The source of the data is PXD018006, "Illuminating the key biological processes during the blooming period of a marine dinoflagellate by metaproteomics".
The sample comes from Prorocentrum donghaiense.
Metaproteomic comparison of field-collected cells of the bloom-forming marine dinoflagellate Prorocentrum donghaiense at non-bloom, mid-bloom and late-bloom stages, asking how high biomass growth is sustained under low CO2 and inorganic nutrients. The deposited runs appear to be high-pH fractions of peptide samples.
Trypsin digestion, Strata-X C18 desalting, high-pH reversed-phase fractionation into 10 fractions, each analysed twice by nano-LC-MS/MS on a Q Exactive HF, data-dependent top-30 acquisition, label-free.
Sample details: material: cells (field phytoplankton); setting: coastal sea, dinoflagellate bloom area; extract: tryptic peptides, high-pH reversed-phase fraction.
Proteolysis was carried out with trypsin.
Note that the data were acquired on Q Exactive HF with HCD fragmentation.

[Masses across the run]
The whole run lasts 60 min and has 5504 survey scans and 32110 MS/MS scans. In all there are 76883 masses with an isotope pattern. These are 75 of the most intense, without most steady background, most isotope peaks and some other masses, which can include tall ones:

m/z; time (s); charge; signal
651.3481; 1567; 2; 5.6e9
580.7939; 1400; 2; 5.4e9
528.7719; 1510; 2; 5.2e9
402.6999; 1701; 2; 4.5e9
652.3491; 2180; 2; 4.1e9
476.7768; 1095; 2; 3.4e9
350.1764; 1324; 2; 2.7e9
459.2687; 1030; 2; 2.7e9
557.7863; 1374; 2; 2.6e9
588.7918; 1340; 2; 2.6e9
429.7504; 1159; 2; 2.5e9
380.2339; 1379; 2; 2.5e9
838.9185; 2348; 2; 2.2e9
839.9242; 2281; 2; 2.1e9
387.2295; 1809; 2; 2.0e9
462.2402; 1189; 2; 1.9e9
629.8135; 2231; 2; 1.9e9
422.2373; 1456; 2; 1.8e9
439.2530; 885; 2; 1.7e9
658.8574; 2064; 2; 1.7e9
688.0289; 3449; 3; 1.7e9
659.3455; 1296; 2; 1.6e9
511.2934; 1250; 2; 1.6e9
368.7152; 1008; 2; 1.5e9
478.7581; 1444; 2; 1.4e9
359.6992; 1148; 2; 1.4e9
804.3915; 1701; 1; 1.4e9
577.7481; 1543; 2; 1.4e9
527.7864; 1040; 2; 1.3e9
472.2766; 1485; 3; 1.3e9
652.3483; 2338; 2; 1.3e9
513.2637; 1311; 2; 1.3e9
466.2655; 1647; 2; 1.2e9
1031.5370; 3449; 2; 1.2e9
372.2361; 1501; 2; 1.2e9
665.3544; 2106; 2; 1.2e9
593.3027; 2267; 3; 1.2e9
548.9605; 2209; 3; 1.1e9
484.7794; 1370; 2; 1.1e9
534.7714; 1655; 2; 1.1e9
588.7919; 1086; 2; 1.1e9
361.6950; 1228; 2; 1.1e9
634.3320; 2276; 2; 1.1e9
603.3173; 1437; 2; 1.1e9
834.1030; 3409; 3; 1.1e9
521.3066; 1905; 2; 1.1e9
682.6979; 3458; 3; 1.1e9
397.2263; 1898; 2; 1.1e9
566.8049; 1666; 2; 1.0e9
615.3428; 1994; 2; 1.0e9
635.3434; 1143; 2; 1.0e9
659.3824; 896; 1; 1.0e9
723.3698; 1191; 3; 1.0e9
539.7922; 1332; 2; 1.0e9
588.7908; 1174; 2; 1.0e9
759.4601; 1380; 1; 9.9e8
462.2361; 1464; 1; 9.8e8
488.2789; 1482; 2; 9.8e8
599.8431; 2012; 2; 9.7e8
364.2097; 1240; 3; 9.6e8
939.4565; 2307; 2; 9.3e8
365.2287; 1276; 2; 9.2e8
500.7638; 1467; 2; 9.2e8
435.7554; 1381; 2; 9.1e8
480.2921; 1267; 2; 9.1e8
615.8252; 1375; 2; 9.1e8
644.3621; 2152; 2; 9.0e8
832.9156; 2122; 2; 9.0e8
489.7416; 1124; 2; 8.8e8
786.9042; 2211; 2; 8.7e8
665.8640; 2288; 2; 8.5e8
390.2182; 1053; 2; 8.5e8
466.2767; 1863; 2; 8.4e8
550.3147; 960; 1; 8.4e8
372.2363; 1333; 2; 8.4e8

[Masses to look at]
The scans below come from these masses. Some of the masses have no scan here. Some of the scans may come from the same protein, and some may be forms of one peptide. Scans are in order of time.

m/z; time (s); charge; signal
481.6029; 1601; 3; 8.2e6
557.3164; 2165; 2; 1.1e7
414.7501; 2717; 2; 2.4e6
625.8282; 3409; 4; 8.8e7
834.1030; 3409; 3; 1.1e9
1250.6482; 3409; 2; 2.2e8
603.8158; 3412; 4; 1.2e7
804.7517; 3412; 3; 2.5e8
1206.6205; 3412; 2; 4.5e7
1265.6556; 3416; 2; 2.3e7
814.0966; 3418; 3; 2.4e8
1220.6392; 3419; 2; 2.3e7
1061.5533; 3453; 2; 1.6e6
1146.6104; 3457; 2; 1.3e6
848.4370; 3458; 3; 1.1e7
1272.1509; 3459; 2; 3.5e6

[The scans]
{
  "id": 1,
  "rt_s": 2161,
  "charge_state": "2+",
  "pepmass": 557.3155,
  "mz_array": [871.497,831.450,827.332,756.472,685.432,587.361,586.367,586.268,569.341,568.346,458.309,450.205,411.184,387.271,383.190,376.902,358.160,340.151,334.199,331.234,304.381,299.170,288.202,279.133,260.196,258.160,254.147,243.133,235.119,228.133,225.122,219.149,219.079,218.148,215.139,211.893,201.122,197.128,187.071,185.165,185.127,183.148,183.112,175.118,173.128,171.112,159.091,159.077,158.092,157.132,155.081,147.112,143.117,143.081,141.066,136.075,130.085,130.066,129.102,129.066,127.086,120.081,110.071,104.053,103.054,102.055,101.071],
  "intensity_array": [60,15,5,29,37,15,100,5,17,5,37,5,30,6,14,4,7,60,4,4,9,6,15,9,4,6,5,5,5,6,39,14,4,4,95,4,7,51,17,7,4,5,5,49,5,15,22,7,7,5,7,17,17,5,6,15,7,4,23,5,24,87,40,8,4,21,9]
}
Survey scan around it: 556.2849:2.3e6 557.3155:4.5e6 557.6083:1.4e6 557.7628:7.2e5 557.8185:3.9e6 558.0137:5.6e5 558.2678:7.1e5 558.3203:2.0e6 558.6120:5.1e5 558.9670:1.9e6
Ranking:
  ELDAVQAVLR 99%
From: a variant or close relative of Uncharacterized protein (PCOR1329_LOCUS20054, A0ABN9RG54, Prorocentrum cordatum)
Fragment annotation:
| m/z | ion |
|---|---|
| 101.071 | immonium Q |
| 102.055 | a1 |
| 143.117 | int(AV-CO) |
| 158.092 | y1-NH3 |
| 159.077 | int(DA-CO) |
| 171.112 | int(AV) |
| 175.118 | y1 |
| 187.071 | int(DA) |
| 215.139 | a2 |
| 225.122 | b2-H2O |
| 228.133 | int(VQ) |
| 243.133 | b2 |
| 288.202 | y2 |
| 299.170 | int(AVQ) |
| 340.151 | b3-H2O |
| 358.160 | b3 |
| 387.271 | y3 |
| 411.184 | b4-H2O |
| 458.309 | y4 |
| 569.341 | y5-NH3 |
| 586.367 | y5 |
| 685.432 | y6 |
| 756.472 | y7 |
| 871.497 | y8 |

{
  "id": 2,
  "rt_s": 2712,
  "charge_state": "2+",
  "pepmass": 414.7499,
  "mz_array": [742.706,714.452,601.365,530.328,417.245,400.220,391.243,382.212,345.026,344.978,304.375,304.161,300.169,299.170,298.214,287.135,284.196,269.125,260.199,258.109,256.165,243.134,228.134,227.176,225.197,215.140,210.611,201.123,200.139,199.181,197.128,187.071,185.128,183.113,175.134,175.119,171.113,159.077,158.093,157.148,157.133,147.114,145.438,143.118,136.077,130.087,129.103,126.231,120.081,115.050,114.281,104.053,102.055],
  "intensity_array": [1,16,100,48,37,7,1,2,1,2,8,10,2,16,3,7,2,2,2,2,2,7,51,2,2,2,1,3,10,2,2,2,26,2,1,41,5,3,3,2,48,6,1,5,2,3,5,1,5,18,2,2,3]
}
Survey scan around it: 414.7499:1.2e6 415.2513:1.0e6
Ranking:
  [Carbamyl]-ALAILER 60%
  [Carbamyl]-ALALLER 25%
These differ only by I and L, which have the same mass.
From: Uncharacterized protein (PCOR1329_LOCUS20054, A0ABN9RG54, Prorocentrum cordatum)
Fragment annotation (first sequence):
| m/z | ion |
|---|---|
| 102.055 | immonium E |
| 115.050 | b1 |
| 157.133 | int(LA-CO) |
| 158.093 | y1-NH3 |
| 175.119 | y1 |
| 185.128 | int(LA) |
| 199.181 | int(IL-CO) |
| 200.139 | a2 |
| 215.140 | int(LE-CO) |
| 227.176 | int(IL) |
| 228.134 | b2 |
| 243.134 | int(LE) |
| 287.135 | y2-NH3 |
| 298.214 | int(LAI) |
| 299.170 | b3 |
| 304.161 | y2 |
| 400.220 | y3-NH3 |
| 417.245 | y3 |
| 530.328 | y4 |
| 601.365 | y5 |
| 714.452 | y6 |

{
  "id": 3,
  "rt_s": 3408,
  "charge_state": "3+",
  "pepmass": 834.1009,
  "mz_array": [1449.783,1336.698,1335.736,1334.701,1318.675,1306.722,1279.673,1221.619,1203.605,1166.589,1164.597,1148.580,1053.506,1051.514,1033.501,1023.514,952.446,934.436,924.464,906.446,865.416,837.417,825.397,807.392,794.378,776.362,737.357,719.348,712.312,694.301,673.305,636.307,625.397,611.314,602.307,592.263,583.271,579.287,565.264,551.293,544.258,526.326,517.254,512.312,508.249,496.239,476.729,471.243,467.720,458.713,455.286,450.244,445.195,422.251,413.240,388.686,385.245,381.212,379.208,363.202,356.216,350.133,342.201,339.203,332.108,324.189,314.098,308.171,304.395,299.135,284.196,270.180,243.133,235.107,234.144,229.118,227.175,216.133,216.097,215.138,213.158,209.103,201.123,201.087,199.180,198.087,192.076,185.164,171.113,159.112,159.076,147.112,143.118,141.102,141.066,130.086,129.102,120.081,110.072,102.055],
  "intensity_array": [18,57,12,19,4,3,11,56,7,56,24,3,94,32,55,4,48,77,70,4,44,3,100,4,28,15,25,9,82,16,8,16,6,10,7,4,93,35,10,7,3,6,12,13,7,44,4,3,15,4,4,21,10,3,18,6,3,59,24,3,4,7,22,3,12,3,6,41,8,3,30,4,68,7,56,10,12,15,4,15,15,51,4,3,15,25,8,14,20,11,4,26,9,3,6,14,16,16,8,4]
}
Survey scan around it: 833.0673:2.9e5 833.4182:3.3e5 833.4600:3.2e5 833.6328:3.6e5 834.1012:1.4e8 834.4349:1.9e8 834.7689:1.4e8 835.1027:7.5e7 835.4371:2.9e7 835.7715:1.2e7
Ranking:
  AHVAAEGAGSSIIGLLEVIESDFSK 95%
From: a variant or close relative of Uncharacterized protein (PCOR1329_LOCUS20054, A0ABN9RG54, Prorocentrum cordatum)
Fragment annotation:
| m/z | ion |
|---|---|
| 102.055 | immonium E |
| 110.072 | immonium H |
| 120.081 | immonium F |
| 129.102 | y1-H2O |
| 130.086 | y1-NH3 |
| 143.118 | int(VA-CO) |
| 147.112 | y1 |
| 171.113 | int(VA) |
| 185.164 | int(VI-CO) |
| 198.087 | int(AGS-H2O) |
| 199.180 | int(II-CO) |
| 201.087 | int(AE) |
| 201.123 | int(SI) |
| 209.103 | b2 |
| 213.158 | int(VI) |
| 215.138 | int(LE-CO) |
| 216.097 | int(AGS) |
| 216.133 | y2-H2O |
| 227.175 | int(II) |
| 229.118 | int(EV) |
| 234.144 | y2 |
| 235.107 | int(FS) |
| 243.133 | int(LE) |
| 284.196 | int(IIG) |
| 308.171 | b3 |
| 314.098 | int(ESD-H2O) |
| 324.189 | int(LEV-H2O) |
| 332.108 | int(ESD) |
| 342.201 | int(LEV) |
| 350.133 | int(SDF) |
| 356.216 | int(LLE) |
| 363.202 | y3-H2O |
| 379.208 | b4 |
| 381.212 | y3 |
| 413.240 | int(GLLE) |
| 422.251 | a5 |
| 445.195 | int(IESD) |
| 450.244 | b5 |
| 455.286 | int(LLEV) |
| 471.243 | int(EVIE) |
| 496.239 | y4 |
| 517.254 | b12-H2O 2+ |
| 551.293 | a6 |
| 565.264 | y5-H2O |
| 579.287 | b6 |
| 583.271 | y5 |
| 602.307 | b14-H2O 2+ |
| 611.314 | b14 2+ |
| 636.307 | b7 |
| 694.301 | y6-H2O |
| 712.312 | y6 |
| 807.392 | y7-H2O |
| 825.397 | y7 |
| 906.446 | y8-H2O |
| 924.464 | y8 |
| 1023.514 | a12 |
| 1033.501 | b12-H2O |
| 1051.514 | b12 |
| 1053.506 | y9 |
| 1148.580 | y10-H2O |
| 1164.597 | b13 |
| 1166.589 | y10 |
| 1203.605 | b14-H2O |
| 1221.619 | b14 |
| 1279.673 | y11 |
| 1318.675 | y12-H2O |
| 1334.701 | b15 |
| 1336.698 | y12 |
| 1449.783 | y13 |

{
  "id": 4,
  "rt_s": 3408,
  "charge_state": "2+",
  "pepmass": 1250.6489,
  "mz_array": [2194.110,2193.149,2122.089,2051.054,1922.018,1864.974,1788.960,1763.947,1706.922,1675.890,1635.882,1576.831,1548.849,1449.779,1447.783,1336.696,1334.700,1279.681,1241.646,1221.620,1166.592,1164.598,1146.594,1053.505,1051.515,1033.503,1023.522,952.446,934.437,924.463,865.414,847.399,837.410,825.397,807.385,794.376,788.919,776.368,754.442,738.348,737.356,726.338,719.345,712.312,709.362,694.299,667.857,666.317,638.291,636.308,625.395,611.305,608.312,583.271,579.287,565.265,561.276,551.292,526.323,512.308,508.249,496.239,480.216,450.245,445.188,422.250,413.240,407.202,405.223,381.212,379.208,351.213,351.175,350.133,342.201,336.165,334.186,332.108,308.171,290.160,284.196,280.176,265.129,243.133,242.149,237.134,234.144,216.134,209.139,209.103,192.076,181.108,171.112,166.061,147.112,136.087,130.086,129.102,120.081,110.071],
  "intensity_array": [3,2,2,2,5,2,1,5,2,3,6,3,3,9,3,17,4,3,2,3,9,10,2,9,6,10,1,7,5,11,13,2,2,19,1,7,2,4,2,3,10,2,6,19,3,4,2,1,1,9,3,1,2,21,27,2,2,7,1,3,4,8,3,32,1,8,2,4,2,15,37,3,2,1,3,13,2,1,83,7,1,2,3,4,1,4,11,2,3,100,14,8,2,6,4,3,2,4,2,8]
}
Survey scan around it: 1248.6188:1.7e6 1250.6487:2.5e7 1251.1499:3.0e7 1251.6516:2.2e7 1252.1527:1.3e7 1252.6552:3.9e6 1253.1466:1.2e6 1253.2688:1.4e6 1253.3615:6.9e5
Same neutral mass as scan 3, in a different charge state and at about the same time. Recurring here: that scan's y6, y7, y8, y9, y10, y11, y12 and y13.
Ranking:
  AHVAAEGAGSSIIGLLEVIESDFSK 60%
  AHVAAEGASGSIIGLLEVIESDFSK 40%
The peaks leave doubt about the order of one residue pair.
From: a variant or close relative of Uncharacterized protein (PCOR1329_LOCUS20054, A0ABN9RG54, Prorocentrum cordatum), if the peptide is right
Fragment annotation (first sequence):
| m/z | ion |
|---|---|
| 110.071 | immonium H |
| 120.081 | immonium F |
| 129.102 | y1-H2O |
| 130.086 | y1-NH3 |
| 147.112 | y1 |
| 171.112 | int(VA) |
| 181.108 | a2 |
| 209.103 | b2 |
| 209.139 | int(HV-CO) |
| 216.134 | y2-H2O |
| 234.144 | y2 |
| 237.134 | int(HV) |
| 242.149 | int(VAA) |
| 243.133 | int(LE) |
| 280.176 | a3 |
| 284.196 | int(IIG) |
| 290.160 | b3-H2O |
| 308.171 | b3 |
| 332.108 | int(ESD) |
| 342.201 | int(LEV) |
| 350.133 | int(SDF) |
| 351.213 | a4 |
| 379.208 | b4 |
| 381.212 | y3 |
| 413.240 | int(GLLE) |
| 422.250 | a5 |
| 445.188 | int(IESD) |
| 450.245 | b5 |
| 496.239 | y4 |
| 551.292 | a6 |
| 561.276 | b6-H2O |
| 565.265 | y5-H2O |
| 579.287 | b6 |
| 583.271 | y5 |
| 608.312 | a7 |
| 636.308 | b7 |
| 667.857 | b15 2+ |
| 694.299 | y6-H2O |
| 712.312 | y6 |
| 788.919 | b17 2+ |
| 807.385 | y7-H2O |
| 825.397 | y7 |
| 924.463 | y8 |
| 1023.522 | a12 |
| 1033.503 | b12-H2O |
| 1051.515 | b12 |
| 1053.505 | y9 |
| 1146.594 | y23 2+ |
| 1164.598 | b13 |
| 1166.592 | y10 |
| 1221.620 | b14 |
| 1241.646 | precursor-H2O 2+ |
| 1279.681 | y11 |
| 1334.700 | b15 |
| 1336.696 | y12 |
| 1447.783 | b16 |
| 1449.779 | y13 |
| 1576.831 | b17 |
| 1675.890 | b18 |
| 1864.974 | y18 |
| 1922.018 | y19 |
| 2051.054 | y20 |
| 2122.089 | y21 |

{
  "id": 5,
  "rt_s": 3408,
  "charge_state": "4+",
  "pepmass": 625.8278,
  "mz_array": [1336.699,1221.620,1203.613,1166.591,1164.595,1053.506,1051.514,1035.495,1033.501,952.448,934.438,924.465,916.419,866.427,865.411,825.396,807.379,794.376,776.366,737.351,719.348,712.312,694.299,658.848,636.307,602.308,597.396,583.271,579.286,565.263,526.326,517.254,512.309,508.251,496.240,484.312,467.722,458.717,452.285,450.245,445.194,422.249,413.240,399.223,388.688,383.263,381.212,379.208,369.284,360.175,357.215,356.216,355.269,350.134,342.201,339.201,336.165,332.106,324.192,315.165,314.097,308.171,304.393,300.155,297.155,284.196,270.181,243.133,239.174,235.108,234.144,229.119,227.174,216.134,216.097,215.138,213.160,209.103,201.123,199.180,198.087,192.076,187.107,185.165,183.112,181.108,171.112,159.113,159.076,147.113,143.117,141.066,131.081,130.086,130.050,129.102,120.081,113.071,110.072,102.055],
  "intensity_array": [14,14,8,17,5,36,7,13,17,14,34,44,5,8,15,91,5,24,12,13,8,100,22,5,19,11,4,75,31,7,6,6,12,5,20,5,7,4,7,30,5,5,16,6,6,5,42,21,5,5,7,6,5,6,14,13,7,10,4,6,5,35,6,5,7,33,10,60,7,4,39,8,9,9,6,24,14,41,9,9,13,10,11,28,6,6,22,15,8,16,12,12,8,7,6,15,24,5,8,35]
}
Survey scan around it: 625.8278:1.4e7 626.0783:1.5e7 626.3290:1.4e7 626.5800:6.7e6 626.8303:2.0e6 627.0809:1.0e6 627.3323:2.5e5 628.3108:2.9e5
Same neutral mass as scan 3, in a different charge state and at about the same time. Recurring here: scan 3's y4, y5, y6, y7, y8, y9, y10 and y12.
Ranking:
  AHVAAEGAGSSIIGLLEVIESDFSK 98%
From: a variant or close relative of Uncharacterized protein (PCOR1329_LOCUS20054, A0ABN9RG54, Prorocentrum cordatum)
Fragment annotation:
| m/z | ion |
|---|---|
| 102.055 | immonium E |
| 110.072 | immonium H |
| 120.081 | immonium F |
| 129.102 | y1-H2O |
| 130.086 | y1-NH3 |
| 143.117 | int(VA-CO) |
| 147.113 | y1 |
| 171.112 | int(VA) |
| 181.108 | a2 |
| 183.112 | int(SI-H2O) |
| 185.165 | int(VI-CO) |
| 198.087 | int(AGS-H2O) |
| 199.180 | int(II-CO) |
| 201.123 | int(SI) |
| 209.103 | b2 |
| 213.160 | int(VI) |
| 215.138 | int(LE-CO) |
| 216.097 | int(AGS) |
| 216.134 | y2-H2O |
| 227.174 | int(II) |
| 229.119 | int(EV) |
| 234.144 | y2 |
| 235.108 | int(FS) |
| 243.133 | int(LE) |
| 284.196 | int(IIG) |
| 308.171 | b3 |
| 314.097 | int(ESD-H2O) |
| 324.192 | int(LEV-H2O) |
| 332.106 | int(ESD) |
| 342.201 | int(LEV) |
| 350.134 | int(SDF) |
| 356.216 | int(LLE) |
| 379.208 | b4 |
| 381.212 | y3 |
| 413.240 | int(GLLE) |
| 422.249 | a5 |
| 445.194 | int(IESD) |
| 450.245 | b5 |
| 496.240 | y4 |
| 517.254 | b12-H2O 2+ |
| 565.263 | y5-H2O |
| 579.286 | b6 |
| 583.271 | y5 |
| 602.308 | b14-H2O 2+ |
| 636.307 | b7 |
| 658.848 | b15-H2O 2+ |
| 694.299 | y6-H2O |
| 712.312 | y6 |
| 807.379 | y7-H2O |
| 825.396 | y7 |
| 924.465 | y8 |
| 1033.501 | b12-H2O |
| 1035.495 | y9-H2O |
| 1051.514 | b12 |
| 1053.506 | y9 |
| 1164.595 | b13 |
| 1166.591 | y10 |
| 1203.613 | b14-H2O |
| 1221.620 | b14 |
| 1336.699 | y12 |

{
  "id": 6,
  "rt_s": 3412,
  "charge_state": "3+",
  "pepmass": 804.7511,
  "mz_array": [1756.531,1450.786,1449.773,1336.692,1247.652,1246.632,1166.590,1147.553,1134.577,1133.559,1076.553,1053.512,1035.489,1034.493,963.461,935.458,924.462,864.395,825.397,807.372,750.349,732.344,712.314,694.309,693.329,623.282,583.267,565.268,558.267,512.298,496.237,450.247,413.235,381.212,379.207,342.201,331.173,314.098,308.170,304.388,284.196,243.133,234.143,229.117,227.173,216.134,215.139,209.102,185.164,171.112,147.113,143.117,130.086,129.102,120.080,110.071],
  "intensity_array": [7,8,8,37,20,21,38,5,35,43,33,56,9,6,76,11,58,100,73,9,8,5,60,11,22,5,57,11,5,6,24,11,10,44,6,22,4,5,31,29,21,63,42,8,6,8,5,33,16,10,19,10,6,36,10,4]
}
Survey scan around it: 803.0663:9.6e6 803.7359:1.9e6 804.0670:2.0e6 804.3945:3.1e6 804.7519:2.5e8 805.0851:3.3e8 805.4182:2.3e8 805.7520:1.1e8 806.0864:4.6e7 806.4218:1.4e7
Ranking:
  AHVAADGAGGGVIGLLEVIESDFSK 99%
From: a variant or close relative of Uncharacterized protein (PCOR1329_LOCUS20054, A0ABN9RG54, Prorocentrum cordatum)
Fragment annotation:
| m/z | ion |
|---|---|
| 110.071 | immonium H |
| 120.080 | immonium F |
| 129.102 | y1-H2O |
| 130.086 | y1-NH3 |
| 143.117 | int(VA-CO) |
| 147.113 | y1 |
| 171.112 | int(VA) |
| 209.102 | b2 |
| 215.139 | int(LE-CO) |
| 216.134 | y2-H2O |
| 227.173 | int(LL) |
| 229.117 | int(EV) |
| 234.143 | y2 |
| 243.133 | int(LE) |
| 284.196 | int(IGL) |
| 308.170 | b3 |
| 342.201 | int(LEV) |
| 379.207 | b4 |
| 381.212 | y3 |
| 413.235 | int(GLLE) |
| 450.247 | b5 |
| 496.237 | y4 |
| 565.268 | b6 |
| 583.267 | y5 |
| 693.329 | b8 |
| 694.309 | y6-H2O |
| 712.314 | y6 |
| 732.344 | b9-H2O |
| 750.349 | b9 |
| 807.372 | b10 |
| 825.397 | y7 |
| 864.395 | b11 |
| 924.462 | y8 |
| 963.461 | b12 |
| 1035.489 | y9-H2O |
| 1053.512 | y9 |
| 1076.553 | b13 |
| 1133.559 | b14 |
| 1166.590 | y10 |
| 1336.692 | y12 |
| 1449.773 | y13 |
| 1450.786 | y13 isotope |

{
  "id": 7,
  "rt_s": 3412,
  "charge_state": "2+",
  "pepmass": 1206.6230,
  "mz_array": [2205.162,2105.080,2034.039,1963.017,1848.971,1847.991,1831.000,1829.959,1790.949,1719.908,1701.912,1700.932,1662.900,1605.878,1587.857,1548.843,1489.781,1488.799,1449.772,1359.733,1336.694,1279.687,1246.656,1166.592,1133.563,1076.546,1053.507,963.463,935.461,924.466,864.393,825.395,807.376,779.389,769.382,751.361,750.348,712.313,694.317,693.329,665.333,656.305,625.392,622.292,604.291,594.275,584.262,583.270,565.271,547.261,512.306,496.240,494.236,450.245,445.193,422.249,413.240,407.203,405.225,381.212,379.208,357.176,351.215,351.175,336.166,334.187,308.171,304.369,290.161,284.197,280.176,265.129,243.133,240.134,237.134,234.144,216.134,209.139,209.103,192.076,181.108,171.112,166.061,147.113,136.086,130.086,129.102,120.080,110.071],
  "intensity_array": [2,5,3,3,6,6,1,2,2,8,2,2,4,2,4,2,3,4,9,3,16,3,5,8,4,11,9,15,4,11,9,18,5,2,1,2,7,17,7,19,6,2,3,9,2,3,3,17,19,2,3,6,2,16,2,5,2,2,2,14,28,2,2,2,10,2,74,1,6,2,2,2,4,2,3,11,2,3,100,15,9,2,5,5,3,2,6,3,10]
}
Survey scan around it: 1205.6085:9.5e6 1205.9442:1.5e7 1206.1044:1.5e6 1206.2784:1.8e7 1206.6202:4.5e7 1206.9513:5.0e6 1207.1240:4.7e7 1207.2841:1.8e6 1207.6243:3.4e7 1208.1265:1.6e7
The same neutral mass as scan 6, in a different charge state and at about the same time. Shared peaks include scan 6's y5, y6, y7, y8, y9, y10, y12 and y13.
Ranking:
  AHVAADGAGGGVIGLLEVIESDFSK 99%
From: a variant or close relative of Uncharacterized protein (PCOR1329_LOCUS20054, A0ABN9RG54, Prorocentrum cordatum)
Fragment annotation:
| m/z | ion |
|---|---|
| 110.071 | immonium H |
| 120.080 | immonium F |
| 129.102 | y1-H2O |
| 130.086 | y1-NH3 |
| 147.113 | y1 |
| 171.112 | int(VA) |
| 181.108 | a2 |
| 209.103 | b2 |
| 209.139 | int(HV-CO) |
| 216.134 | y2-H2O |
| 234.144 | y2 |
| 237.134 | int(HV) |
| 243.133 | int(LE) |
| 280.176 | a3 |
| 284.197 | int(IGL) |
| 290.161 | b3-H2O |
| 308.171 | b3 |
| 351.215 | a4 |
| 357.176 | int(VAAD) |
| 379.208 | b4 |
| 381.212 | y3 |
| 413.240 | int(GLLE) |
| 422.249 | a5 |
| 445.193 | int(IESD) |
| 450.245 | b5 |
| 496.240 | y4 |
| 547.261 | b6-H2O |
| 565.271 | b6 |
| 583.270 | y5 |
| 622.292 | b7 |
| 665.333 | a8 |
| 693.329 | b8 |
| 712.313 | y6 |
| 750.348 | b9 |
| 807.376 | b10 |
| 825.395 | y7 |
| 864.393 | b11 |
| 924.466 | y8 |
| 963.463 | b12 |
| 1053.507 | y9 |
| 1076.546 | b13 |
| 1133.563 | b14 |
| 1166.592 | y10 |
| 1246.656 | b15 |
| 1279.687 | y11 |
| 1336.694 | y12 |
| 1359.733 | b16 |
| 1449.772 | y13 |
| 1548.843 | y14 |
| 1587.857 | b18 |
| 1605.878 | y15 |
| 1662.900 | y16 |
| 1700.932 | b19 |
| 1701.912 | y17-H2O |
| 1719.908 | y17 |
| 1790.949 | y18 |
| 1829.959 | b20 |
| 1847.991 | y19 |
| 1963.017 | y20 |
| 2034.039 | y21 |
| 2105.080 | y22 |

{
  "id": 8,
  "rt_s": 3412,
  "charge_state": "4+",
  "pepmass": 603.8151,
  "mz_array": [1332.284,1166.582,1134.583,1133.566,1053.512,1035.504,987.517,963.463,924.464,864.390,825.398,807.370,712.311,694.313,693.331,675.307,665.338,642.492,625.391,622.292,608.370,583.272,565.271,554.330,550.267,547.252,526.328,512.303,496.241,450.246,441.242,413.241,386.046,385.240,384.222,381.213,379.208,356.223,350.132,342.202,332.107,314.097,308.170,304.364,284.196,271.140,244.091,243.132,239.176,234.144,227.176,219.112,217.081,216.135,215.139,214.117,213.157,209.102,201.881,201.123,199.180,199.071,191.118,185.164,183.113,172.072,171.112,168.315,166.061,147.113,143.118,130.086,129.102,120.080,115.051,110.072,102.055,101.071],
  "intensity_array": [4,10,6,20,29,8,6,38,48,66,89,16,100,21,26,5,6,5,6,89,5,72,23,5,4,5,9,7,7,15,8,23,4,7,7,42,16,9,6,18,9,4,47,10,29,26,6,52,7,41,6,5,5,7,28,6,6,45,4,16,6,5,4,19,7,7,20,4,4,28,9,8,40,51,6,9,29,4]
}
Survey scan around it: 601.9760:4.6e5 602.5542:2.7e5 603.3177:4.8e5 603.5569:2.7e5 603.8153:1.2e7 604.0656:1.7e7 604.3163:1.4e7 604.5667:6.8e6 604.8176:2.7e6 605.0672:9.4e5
The same neutral mass as scan 7, at another charge and at about the same time. Recurring here: scan 7's y3, y4, y5, y6, y7, y8, y9 and y10.
Ranking:
  AHVAADGAGGGVIGLLEVIESDFSK 99%
From: a variant or close relative of Uncharacterized protein (PCOR1329_LOCUS20054, A0ABN9RG54, Prorocentrum cordatum)
Fragment annotation:
| m/z | ion |
|---|---|
| 102.055 | immonium E |
| 110.072 | immonium H |
| 115.051 | int(GG) |
| 120.080 | immonium F |
| 129.102 | y1-H2O |
| 130.086 | y1-NH3 |
| 143.118 | int(VA-CO) |
| 147.113 | y1 |
| 171.112 | int(VA) |
| 172.072 | int(GGG) |
| 185.164 | int(VI-CO) |
| 199.071 | int(ES-H2O) |
| 199.180 | int(LL-CO) |
| 209.102 | b2 |
| 213.157 | int(VI) |
| 214.117 | int(GGV) |
| 215.139 | int(LE-CO) |
| 216.135 | y2-H2O |
| 217.081 | int(ES) |
| 227.176 | int(LL) |
| 234.144 | y2 |
| 243.132 | int(LE) |
| 244.091 | int(ADG) |
| 271.140 | int(GGGV) |
| 284.196 | int(IGL) |
| 308.170 | b3 |
| 314.097 | int(ESD-H2O) |
| 332.107 | int(ESD) |
| 342.202 | int(LEV) |
| 350.132 | int(SDF) |
| 379.208 | b4 |
| 381.213 | y3 |
| 413.241 | int(GLLE) |
| 450.246 | b5 |
| 496.241 | y4 |
| 547.252 | b6-H2O |
| 565.271 | b6 |
| 583.272 | y5 |
| 622.292 | b7 |
| 665.338 | a8 |
| 693.331 | b8 |
| 694.313 | y6-H2O |
| 712.311 | y6 |
| 807.370 | b10 |
| 825.398 | y7 |
| 864.390 | b11 |
| 924.464 | y8 |
| 963.463 | b12 |
| 1035.504 | y9-H2O |
| 1053.512 | y9 |
| 1133.566 | b14 |
| 1166.582 | y10 |

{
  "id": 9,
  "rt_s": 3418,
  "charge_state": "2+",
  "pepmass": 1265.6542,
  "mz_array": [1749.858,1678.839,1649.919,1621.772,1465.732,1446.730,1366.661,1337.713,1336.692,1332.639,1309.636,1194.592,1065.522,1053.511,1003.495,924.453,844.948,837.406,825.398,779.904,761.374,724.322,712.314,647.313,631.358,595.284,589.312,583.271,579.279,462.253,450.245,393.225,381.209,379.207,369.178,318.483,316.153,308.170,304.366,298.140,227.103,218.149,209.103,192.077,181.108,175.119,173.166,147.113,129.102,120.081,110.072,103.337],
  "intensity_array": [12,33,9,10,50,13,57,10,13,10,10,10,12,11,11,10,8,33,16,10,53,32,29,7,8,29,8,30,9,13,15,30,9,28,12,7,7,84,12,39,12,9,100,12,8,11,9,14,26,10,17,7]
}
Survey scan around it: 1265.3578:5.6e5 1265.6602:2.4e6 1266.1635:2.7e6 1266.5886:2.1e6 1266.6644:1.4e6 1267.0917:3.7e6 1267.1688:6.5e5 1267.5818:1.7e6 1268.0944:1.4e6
Ranking:
  AHVAAEGTGSSIIGLLEVVE[Methyl]SDFSK 45%
  AHVAAEGTGSSIIGLLE[Methyl]VVESDFSK 5%
Localization is not certain.
From: a variant or close relative of Uncharacterized protein (PCOR1329_LOCUS20054, A0ABN9RG54, Prorocentrum cordatum), if the peptide is right
Fragment annotation (first sequence):
| m/z | ion |
|---|---|
| 110.072 | immonium H |
| 120.081 | immonium F |
| 129.102 | y1-H2O |
| 147.113 | y1 |
| 181.108 | a2 |
| 209.103 | b2 |
| 308.170 | b3 |
| 379.207 | b4 |
| 381.209 | y3 |
| 450.245 | b5 |
| 579.279 | b6 |
| 583.271 | y5 |
| 825.398 | y7 |
| 924.453 | y8 |
| 1053.511 | y9 |
| 1194.592 | b13 |
| 1336.692 | y12 |
| 1649.919 | y15 |

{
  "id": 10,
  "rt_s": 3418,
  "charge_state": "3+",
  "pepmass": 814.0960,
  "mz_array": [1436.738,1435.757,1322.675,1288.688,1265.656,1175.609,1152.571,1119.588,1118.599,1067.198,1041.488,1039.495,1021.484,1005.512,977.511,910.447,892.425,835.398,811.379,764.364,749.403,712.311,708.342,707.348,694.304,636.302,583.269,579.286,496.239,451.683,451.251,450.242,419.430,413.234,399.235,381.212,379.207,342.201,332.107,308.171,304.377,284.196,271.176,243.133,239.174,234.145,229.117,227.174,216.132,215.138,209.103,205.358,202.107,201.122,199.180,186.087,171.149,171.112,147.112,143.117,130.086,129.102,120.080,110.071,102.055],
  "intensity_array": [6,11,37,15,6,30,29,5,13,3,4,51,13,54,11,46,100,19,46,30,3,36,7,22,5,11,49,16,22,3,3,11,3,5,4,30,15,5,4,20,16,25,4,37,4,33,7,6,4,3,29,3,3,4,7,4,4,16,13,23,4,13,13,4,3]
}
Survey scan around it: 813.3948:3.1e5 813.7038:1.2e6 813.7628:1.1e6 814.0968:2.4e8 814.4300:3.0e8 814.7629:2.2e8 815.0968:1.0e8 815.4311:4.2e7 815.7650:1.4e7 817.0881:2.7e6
Ranking: no confident match

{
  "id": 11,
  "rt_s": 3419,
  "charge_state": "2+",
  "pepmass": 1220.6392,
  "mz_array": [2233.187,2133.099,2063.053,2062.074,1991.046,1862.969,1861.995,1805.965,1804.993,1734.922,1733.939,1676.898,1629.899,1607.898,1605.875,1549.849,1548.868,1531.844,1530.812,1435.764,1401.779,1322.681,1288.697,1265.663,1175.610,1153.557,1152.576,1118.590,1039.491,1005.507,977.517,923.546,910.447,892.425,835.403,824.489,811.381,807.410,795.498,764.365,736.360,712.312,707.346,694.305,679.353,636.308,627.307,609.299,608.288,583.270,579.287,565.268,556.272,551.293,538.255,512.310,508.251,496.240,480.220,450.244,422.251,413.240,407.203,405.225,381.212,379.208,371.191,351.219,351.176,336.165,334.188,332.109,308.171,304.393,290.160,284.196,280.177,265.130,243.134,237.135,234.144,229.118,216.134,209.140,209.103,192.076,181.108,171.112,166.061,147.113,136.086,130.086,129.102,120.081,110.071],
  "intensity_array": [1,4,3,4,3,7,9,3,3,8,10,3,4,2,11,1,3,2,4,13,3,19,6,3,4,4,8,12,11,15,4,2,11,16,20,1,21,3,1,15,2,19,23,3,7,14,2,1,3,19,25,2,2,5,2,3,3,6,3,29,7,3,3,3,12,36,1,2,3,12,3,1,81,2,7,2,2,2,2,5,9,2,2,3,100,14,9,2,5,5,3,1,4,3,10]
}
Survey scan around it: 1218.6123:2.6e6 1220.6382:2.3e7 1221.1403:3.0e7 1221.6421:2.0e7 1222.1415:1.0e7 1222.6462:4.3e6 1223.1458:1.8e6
Ranking: none found

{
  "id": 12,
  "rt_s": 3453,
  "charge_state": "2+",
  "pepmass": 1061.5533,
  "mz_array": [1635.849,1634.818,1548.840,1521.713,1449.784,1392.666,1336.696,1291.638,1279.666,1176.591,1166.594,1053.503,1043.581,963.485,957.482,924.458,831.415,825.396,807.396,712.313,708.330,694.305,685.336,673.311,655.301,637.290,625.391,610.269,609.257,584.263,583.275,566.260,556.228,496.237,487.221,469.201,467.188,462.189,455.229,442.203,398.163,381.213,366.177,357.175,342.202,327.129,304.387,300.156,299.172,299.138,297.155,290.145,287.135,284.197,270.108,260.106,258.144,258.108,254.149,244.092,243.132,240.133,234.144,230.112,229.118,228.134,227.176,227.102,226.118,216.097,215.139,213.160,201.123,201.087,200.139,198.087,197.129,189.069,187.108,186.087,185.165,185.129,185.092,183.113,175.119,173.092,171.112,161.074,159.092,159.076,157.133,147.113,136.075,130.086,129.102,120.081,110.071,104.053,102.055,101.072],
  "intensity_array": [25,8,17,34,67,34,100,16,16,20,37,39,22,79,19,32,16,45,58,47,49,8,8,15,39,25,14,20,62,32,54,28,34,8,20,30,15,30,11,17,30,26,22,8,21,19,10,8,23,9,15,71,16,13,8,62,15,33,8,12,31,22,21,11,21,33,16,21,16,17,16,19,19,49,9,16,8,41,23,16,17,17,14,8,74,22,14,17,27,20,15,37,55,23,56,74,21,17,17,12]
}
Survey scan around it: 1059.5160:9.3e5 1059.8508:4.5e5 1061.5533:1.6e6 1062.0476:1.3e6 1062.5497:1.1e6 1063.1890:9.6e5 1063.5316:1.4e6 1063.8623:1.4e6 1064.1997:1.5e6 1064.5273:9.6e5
Relative to scan 3, the neutral mass is about 378.19 Da lighter. The peaks in common include scan 3's y6, y7, y8, y9, y10, y11, y12 and y13. Shifted by that mass: that scan's b12 to 673.311 (b8 here).
Ranking:
  AEGAGSSIIGLLEVIESDFSK 99%
From: a variant or close relative of Uncharacterized protein (PCOR1329_LOCUS20054, A0ABN9RG54, Prorocentrum cordatum)
Fragment annotation:
| m/z | ion |
|---|---|
| 102.055 | immonium E |
| 120.081 | immonium F |
| 129.102 | y1-H2O |
| 130.086 | y1-NH3 |
| 147.113 | y1 |
| 173.092 | a2 |
| 186.087 | int(GAG) |
| 198.087 | int(AGS-H2O) |
| 201.087 | b2 |
| 216.097 | int(AGS) |
| 230.112 | a3 |
| 234.144 | y2 |
| 258.108 | b3 |
| 284.197 | int(IIG) |
| 342.202 | int(LEV) |
| 381.213 | y3 |
| 496.237 | y4 |
| 583.275 | y5 |
| 655.301 | b8-H2O |
| 673.311 | b8 |
| 694.305 | y6-H2O |
| 712.313 | y6 |
| 807.396 | y7-H2O |
| 825.396 | y7 |
| 924.458 | y8 |
| 1053.503 | y9 |
| 1166.594 | y10 |
| 1279.666 | y11 |
| 1336.696 | y12 |
| 1449.784 | y13 |

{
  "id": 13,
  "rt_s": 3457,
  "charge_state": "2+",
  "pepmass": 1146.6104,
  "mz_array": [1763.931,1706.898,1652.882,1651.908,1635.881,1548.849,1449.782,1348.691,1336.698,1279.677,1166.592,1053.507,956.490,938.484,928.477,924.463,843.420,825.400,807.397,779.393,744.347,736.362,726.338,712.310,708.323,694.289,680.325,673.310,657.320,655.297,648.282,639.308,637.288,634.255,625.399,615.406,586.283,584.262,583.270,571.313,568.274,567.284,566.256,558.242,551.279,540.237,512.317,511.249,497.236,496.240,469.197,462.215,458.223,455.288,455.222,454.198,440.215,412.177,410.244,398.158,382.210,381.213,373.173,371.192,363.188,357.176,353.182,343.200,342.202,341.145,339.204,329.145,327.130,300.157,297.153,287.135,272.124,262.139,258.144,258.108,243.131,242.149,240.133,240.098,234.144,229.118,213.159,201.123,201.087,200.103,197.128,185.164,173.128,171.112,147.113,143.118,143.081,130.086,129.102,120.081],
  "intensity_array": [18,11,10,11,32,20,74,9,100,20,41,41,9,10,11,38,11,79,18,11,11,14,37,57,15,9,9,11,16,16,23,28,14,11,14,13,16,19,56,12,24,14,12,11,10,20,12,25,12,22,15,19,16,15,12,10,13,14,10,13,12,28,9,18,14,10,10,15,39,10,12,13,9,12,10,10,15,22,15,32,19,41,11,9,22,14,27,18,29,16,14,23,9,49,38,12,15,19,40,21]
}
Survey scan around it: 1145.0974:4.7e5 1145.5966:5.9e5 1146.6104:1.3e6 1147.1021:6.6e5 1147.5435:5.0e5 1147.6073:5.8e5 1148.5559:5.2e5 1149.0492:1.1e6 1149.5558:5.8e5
Compared with scan 12, the neutral mass is about 170.11 Da heavier. The peaks in common include scan 12's y6, y7, y8, y9, y10, y11, y12 and y13. Moved by the same mass: scan 12's b2 to 371.192 (b4 here), b8 to 843.420 (b10 here).
Ranking:
  VAAEGAGSSIIGLLEVIESDFSK 85%
From: a variant or close relative of Uncharacterized protein (PCOR1329_LOCUS20054, A0ABN9RG54, Prorocentrum cordatum)
Fragment annotation:
| m/z | ion |
|---|---|
| 120.081 | immonium F |
| 129.102 | y1-H2O |
| 130.086 | y1-NH3 |
| 143.081 | int(AA) |
| 143.118 | a2 |
| 147.113 | y1 |
| 171.112 | b2 |
| 173.128 | int(SI-CO) |
| 185.164 | int(VI-CO) |
| 201.087 | int(AE) |
| 201.123 | int(SI) |
| 213.159 | int(VI) |
| 229.118 | int(EV) |
| 234.144 | y2 |
| 240.098 | int(AEG-H2O) |
| 242.149 | b3 |
| 243.131 | int(LE) |
| 258.108 | int(AEG) |
| 272.124 | int(AAE) |
| 329.145 | int(AAEG) |
| 342.202 | int(LEV) |
| 343.200 | a4 |
| 353.182 | b4-H2O |
| 371.192 | b4 |
| 381.213 | y3 |
| 455.288 | int(LLEV) |
| 496.240 | y4 |
| 583.270 | y5 |
| 712.310 | y6 |
| 825.400 | y7 |
| 843.420 | b10 |
| 924.463 | y8 |
| 938.484 | b11-H2O |
| 1053.507 | y9 |
| 1166.592 | y10 |
| 1279.677 | y11 |
| 1336.698 | y12 |
| 1449.782 | y13 |

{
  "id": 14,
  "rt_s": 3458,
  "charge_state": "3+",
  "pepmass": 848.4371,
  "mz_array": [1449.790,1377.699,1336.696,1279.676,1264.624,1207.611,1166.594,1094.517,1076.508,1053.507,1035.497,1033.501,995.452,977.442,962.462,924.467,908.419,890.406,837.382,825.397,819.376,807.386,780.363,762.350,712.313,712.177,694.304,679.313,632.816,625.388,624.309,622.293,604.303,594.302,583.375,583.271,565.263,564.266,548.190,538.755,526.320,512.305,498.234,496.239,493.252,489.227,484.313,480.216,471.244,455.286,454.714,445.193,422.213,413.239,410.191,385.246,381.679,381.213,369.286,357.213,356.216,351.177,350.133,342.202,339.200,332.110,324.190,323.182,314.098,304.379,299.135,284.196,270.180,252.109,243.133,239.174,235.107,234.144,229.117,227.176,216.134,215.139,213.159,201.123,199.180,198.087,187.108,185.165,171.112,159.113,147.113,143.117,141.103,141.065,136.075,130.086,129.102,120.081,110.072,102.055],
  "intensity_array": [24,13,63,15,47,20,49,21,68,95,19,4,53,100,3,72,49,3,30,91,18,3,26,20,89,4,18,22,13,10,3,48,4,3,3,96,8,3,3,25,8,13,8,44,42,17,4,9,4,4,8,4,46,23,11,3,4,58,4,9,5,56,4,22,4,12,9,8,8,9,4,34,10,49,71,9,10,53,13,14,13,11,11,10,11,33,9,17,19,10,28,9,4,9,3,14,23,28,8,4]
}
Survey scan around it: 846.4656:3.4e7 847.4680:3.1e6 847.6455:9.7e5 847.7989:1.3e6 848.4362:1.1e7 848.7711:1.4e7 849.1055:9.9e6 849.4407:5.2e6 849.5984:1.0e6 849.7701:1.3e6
Against scan 5, the neutral mass is about 43.01 Da heavier. The peaks in common include scan 5's y4, y5, y6, y7, y8, y9, y10 and y12. Shifted by that mass: that scan's b2 to 252.109, b3 to 351.177, b4 to 422.213, b5 to 493.252, b6 to 622.293.
Ranking:
  [Carbamyl]-AHVAAEGAGSSIIGLLEVIESDFSK 70%
  [Carbamyl]-AHVAAEGASGSIIGLLEVIESDFSK 5%
The peaks leave doubt about the order of one residue pair.
From: a variant or close relative of Uncharacterized protein (PCOR1329_LOCUS20054, A0ABN9RG54, Prorocentrum cordatum), if the peptide is right
Fragment annotation (first sequence):
| m/z | ion |
|---|---|
| 102.055 | immonium E |
| 110.072 | immonium H |
| 120.081 | immonium F |
| 129.102 | y1-H2O |
| 130.086 | y1-NH3 |
| 143.117 | int(VA-CO) |
| 147.113 | y1 |
| 171.112 | int(VA) |
| 185.165 | int(VI-CO) |
| 199.180 | int(II-CO) |
| 201.123 | int(SI) |
| 213.159 | int(VI) |
| 215.139 | int(LE-CO) |
| 216.134 | y2-H2O |
| 227.176 | int(II) |
| 229.117 | int(EV) |
| 234.144 | y2 |
| 235.107 | int(FS) |
| 243.133 | int(LE) |
| 252.109 | b2 |
| 284.196 | int(IIG) |
| 314.098 | int(ESD-H2O) |
| 323.182 | a3 |
| 324.190 | int(LEV-H2O) |
| 332.110 | int(ESD) |
| 342.202 | int(LEV) |
| 350.133 | int(SDF) |
| 351.177 | b3 |
| 356.216 | int(LLE) |
| 381.213 | y3 |
| 413.239 | int(GLLE) |
| 422.213 | b4 |
| 445.193 | int(IESD) |
| 455.286 | int(LLEV) |
| 471.244 | int(EVIE) |
| 493.252 | b5 |
| 496.239 | y4 |
| 538.755 | b12-H2O 2+ |
| 565.263 | y5-H2O |
| 583.271 | y5 |
| 594.302 | a6 |
| 604.303 | b13 2+ |
| 622.293 | b6 |
| 632.816 | b14 2+ |
| 679.313 | b7 |
| 694.304 | y6-H2O |
| 712.313 | y6 |
| 825.397 | y7 |
| 924.467 | y8 |
| 1035.497 | y9-H2O |
| 1053.507 | y9 |
| 1076.508 | b12-H2O |
| 1094.517 | b12 |
| 1166.594 | y10 |
| 1207.611 | b13 |
| 1264.624 | b14 |
| 1279.676 | y11 |
| 1336.696 | y12 |
| 1377.699 | b15 |
| 1449.790 | y13 |

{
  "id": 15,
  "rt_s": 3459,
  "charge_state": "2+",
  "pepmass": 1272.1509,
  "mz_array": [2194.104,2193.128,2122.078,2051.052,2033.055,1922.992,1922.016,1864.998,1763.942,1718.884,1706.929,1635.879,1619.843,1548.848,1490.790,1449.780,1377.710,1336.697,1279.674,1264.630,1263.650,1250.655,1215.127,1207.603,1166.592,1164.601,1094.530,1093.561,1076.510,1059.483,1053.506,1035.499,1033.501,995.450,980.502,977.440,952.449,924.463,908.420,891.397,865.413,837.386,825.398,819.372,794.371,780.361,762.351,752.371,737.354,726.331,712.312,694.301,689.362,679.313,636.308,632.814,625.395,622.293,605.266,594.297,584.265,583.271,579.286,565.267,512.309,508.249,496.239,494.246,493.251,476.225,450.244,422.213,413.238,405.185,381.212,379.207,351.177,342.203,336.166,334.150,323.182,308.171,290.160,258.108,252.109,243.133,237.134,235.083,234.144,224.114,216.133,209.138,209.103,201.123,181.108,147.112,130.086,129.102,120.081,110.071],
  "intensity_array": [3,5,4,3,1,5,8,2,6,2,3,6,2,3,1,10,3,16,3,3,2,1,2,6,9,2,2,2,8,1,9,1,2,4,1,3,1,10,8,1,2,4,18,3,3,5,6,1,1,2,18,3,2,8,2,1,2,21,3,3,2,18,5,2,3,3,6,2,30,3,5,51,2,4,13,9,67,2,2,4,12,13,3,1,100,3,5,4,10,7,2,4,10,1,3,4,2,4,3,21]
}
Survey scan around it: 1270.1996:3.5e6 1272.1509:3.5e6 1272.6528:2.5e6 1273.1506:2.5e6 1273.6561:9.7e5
Compared with scan 5, this peptide measures about 43.01 Da heavier. Shared peaks include scan 5's y4, y5, y6, y7, y8, y9, y10 and y12. Shifted by that mass: scan 5's b2 to 252.109, b3 to 351.177, b4 to 422.213, b5 to 493.251, b6 to 622.293.
Ranking:
  [Carbamyl]-AHVAAEGAGSSIIGLLEVIESDFSK 75%
  [Carbamyl]-AHVAAEGASGSIIGLLEVIESDFSK 15%
The peaks leave doubt about the order of one residue pair.
From: a variant or close relative of Uncharacterized protein (PCOR1329_LOCUS20054, A0ABN9RG54, Prorocentrum cordatum), if the peptide is right
Fragment annotation (first sequence):
| m/z | ion |
|---|---|
| 110.071 | immonium H |
| 120.081 | immonium F |
| 129.102 | y1-H2O |
| 130.086 | y1-NH3 |
| 147.112 | y1 |
| 201.123 | int(SI) |
| 209.138 | int(HV-CO) |
| 216.133 | y2-H2O |
| 224.114 | a2 |
| 234.144 | y2 |
| 237.134 | int(HV) |
| 243.133 | int(LE) |
| 252.109 | b2 |
| 258.108 | int(AEG) |
| 308.171 | int(HVA) |
| 323.182 | a3 |
| 342.203 | int(LEV) |
| 351.177 | b3 |
| 379.207 | int(HVAA) |
| 381.212 | y3 |
| 413.238 | int(GLLE) |
| 422.213 | b4 |
| 493.251 | b5 |
| 496.239 | y4 |
| 583.271 | y5 |
| 594.297 | a6 |
| 622.293 | b6 |
| 632.814 | b14 2+ |
| 679.313 | b7 |
| 689.362 | b15 2+ |
| 694.301 | y6-H2O |
| 712.312 | y6 |
| 825.398 | y7 |
| 924.463 | y8 |
| 1035.499 | y9-H2O |
| 1053.506 | y9 |
| 1076.510 | b12-H2O |
| 1094.530 | b12 |
| 1166.592 | y10 |
| 1207.603 | b13 |
| 1215.127 | y24 2+ |
| 1264.630 | b14 |
| 1279.674 | y11 |
| 1336.697 | y12 |
| 1377.710 | b15 |
| 1449.780 | y13 |
| 1490.790 | b16 |
| 1619.843 | b17 |
| 1864.998 | y18 |
| 1922.016 | y19 |
| 2033.055 | y20-H2O |
| 2051.052 | y20 |
| 2122.078 | y21 |
| 2193.128 | y22 |

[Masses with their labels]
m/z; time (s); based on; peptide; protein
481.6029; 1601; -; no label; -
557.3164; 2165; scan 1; ELDAVQAVLR; a variant or close relative of Uncharacterized protein (A0ABN9RG54)
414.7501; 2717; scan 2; [Carbamyl]-ALAILER (I or L uncertain); Uncharacterized protein (A0ABN9RG54)
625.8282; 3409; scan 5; AHVAAEGAGSSIIGLLEVIESDFSK; a variant or close relative of Uncharacterized protein (A0ABN9RG54)
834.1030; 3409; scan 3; AHVAAEGAGSSIIGLLEVIESDFSK; a variant or close relative of Uncharacterized protein (A0ABN9RG54)
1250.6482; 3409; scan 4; AHVAAEGAGSSIIGLLEVIESDFSK (uncertain); a variant or close relative of Uncharacterized protein (A0ABN9RG54), if the peptide is right
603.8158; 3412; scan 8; AHVAADGAGGGVIGLLEVIESDFSK; a variant or close relative of Uncharacterized protein (A0ABN9RG54)
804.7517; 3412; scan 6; AHVAADGAGGGVIGLLEVIESDFSK; a variant or close relative of Uncharacterized protein (A0ABN9RG54)
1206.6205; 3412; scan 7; AHVAADGAGGGVIGLLEVIESDFSK; a variant or close relative of Uncharacterized protein (A0ABN9RG54)
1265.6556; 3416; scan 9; AHVAAEGTGSSIIGLLEVVE[Methyl]SDFSK (only a guess); a variant or close relative of Uncharacterized protein (A0ABN9RG54), if the peptide is right
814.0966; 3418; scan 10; no label; -
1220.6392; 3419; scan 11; no label; -
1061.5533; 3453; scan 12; AEGAGSSIIGLLEVIESDFSK; a variant or close relative of Uncharacterized protein (A0ABN9RG54)
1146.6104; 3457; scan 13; VAAEGAGSSIIGLLEVIESDFSK; a variant or close relative of Uncharacterized protein (A0ABN9RG54)
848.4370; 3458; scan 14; [Carbamyl]-AHVAAEGAGSSIIGLLEVIESDFSK (uncertain); a variant or close relative of Uncharacterized protein (A0ABN9RG54), if the peptide is right
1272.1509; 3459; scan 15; [Carbamyl]-AHVAAEGAGSSIIGLLEVIESDFSK (uncertain); a variant or close relative of Uncharacterized protein (A0ABN9RG54), if the peptide is right

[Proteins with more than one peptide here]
- Scans 1, 2, 3, 5, 6, 7, 8, 12 and 13: 6 peptides of Uncharacterized protein (PCOR1329_LOCUS20054, A0ABN9RG54, Prorocentrum cordatum) or of its close relatives. Scans 4, 9, 14 and 15 may belong here too.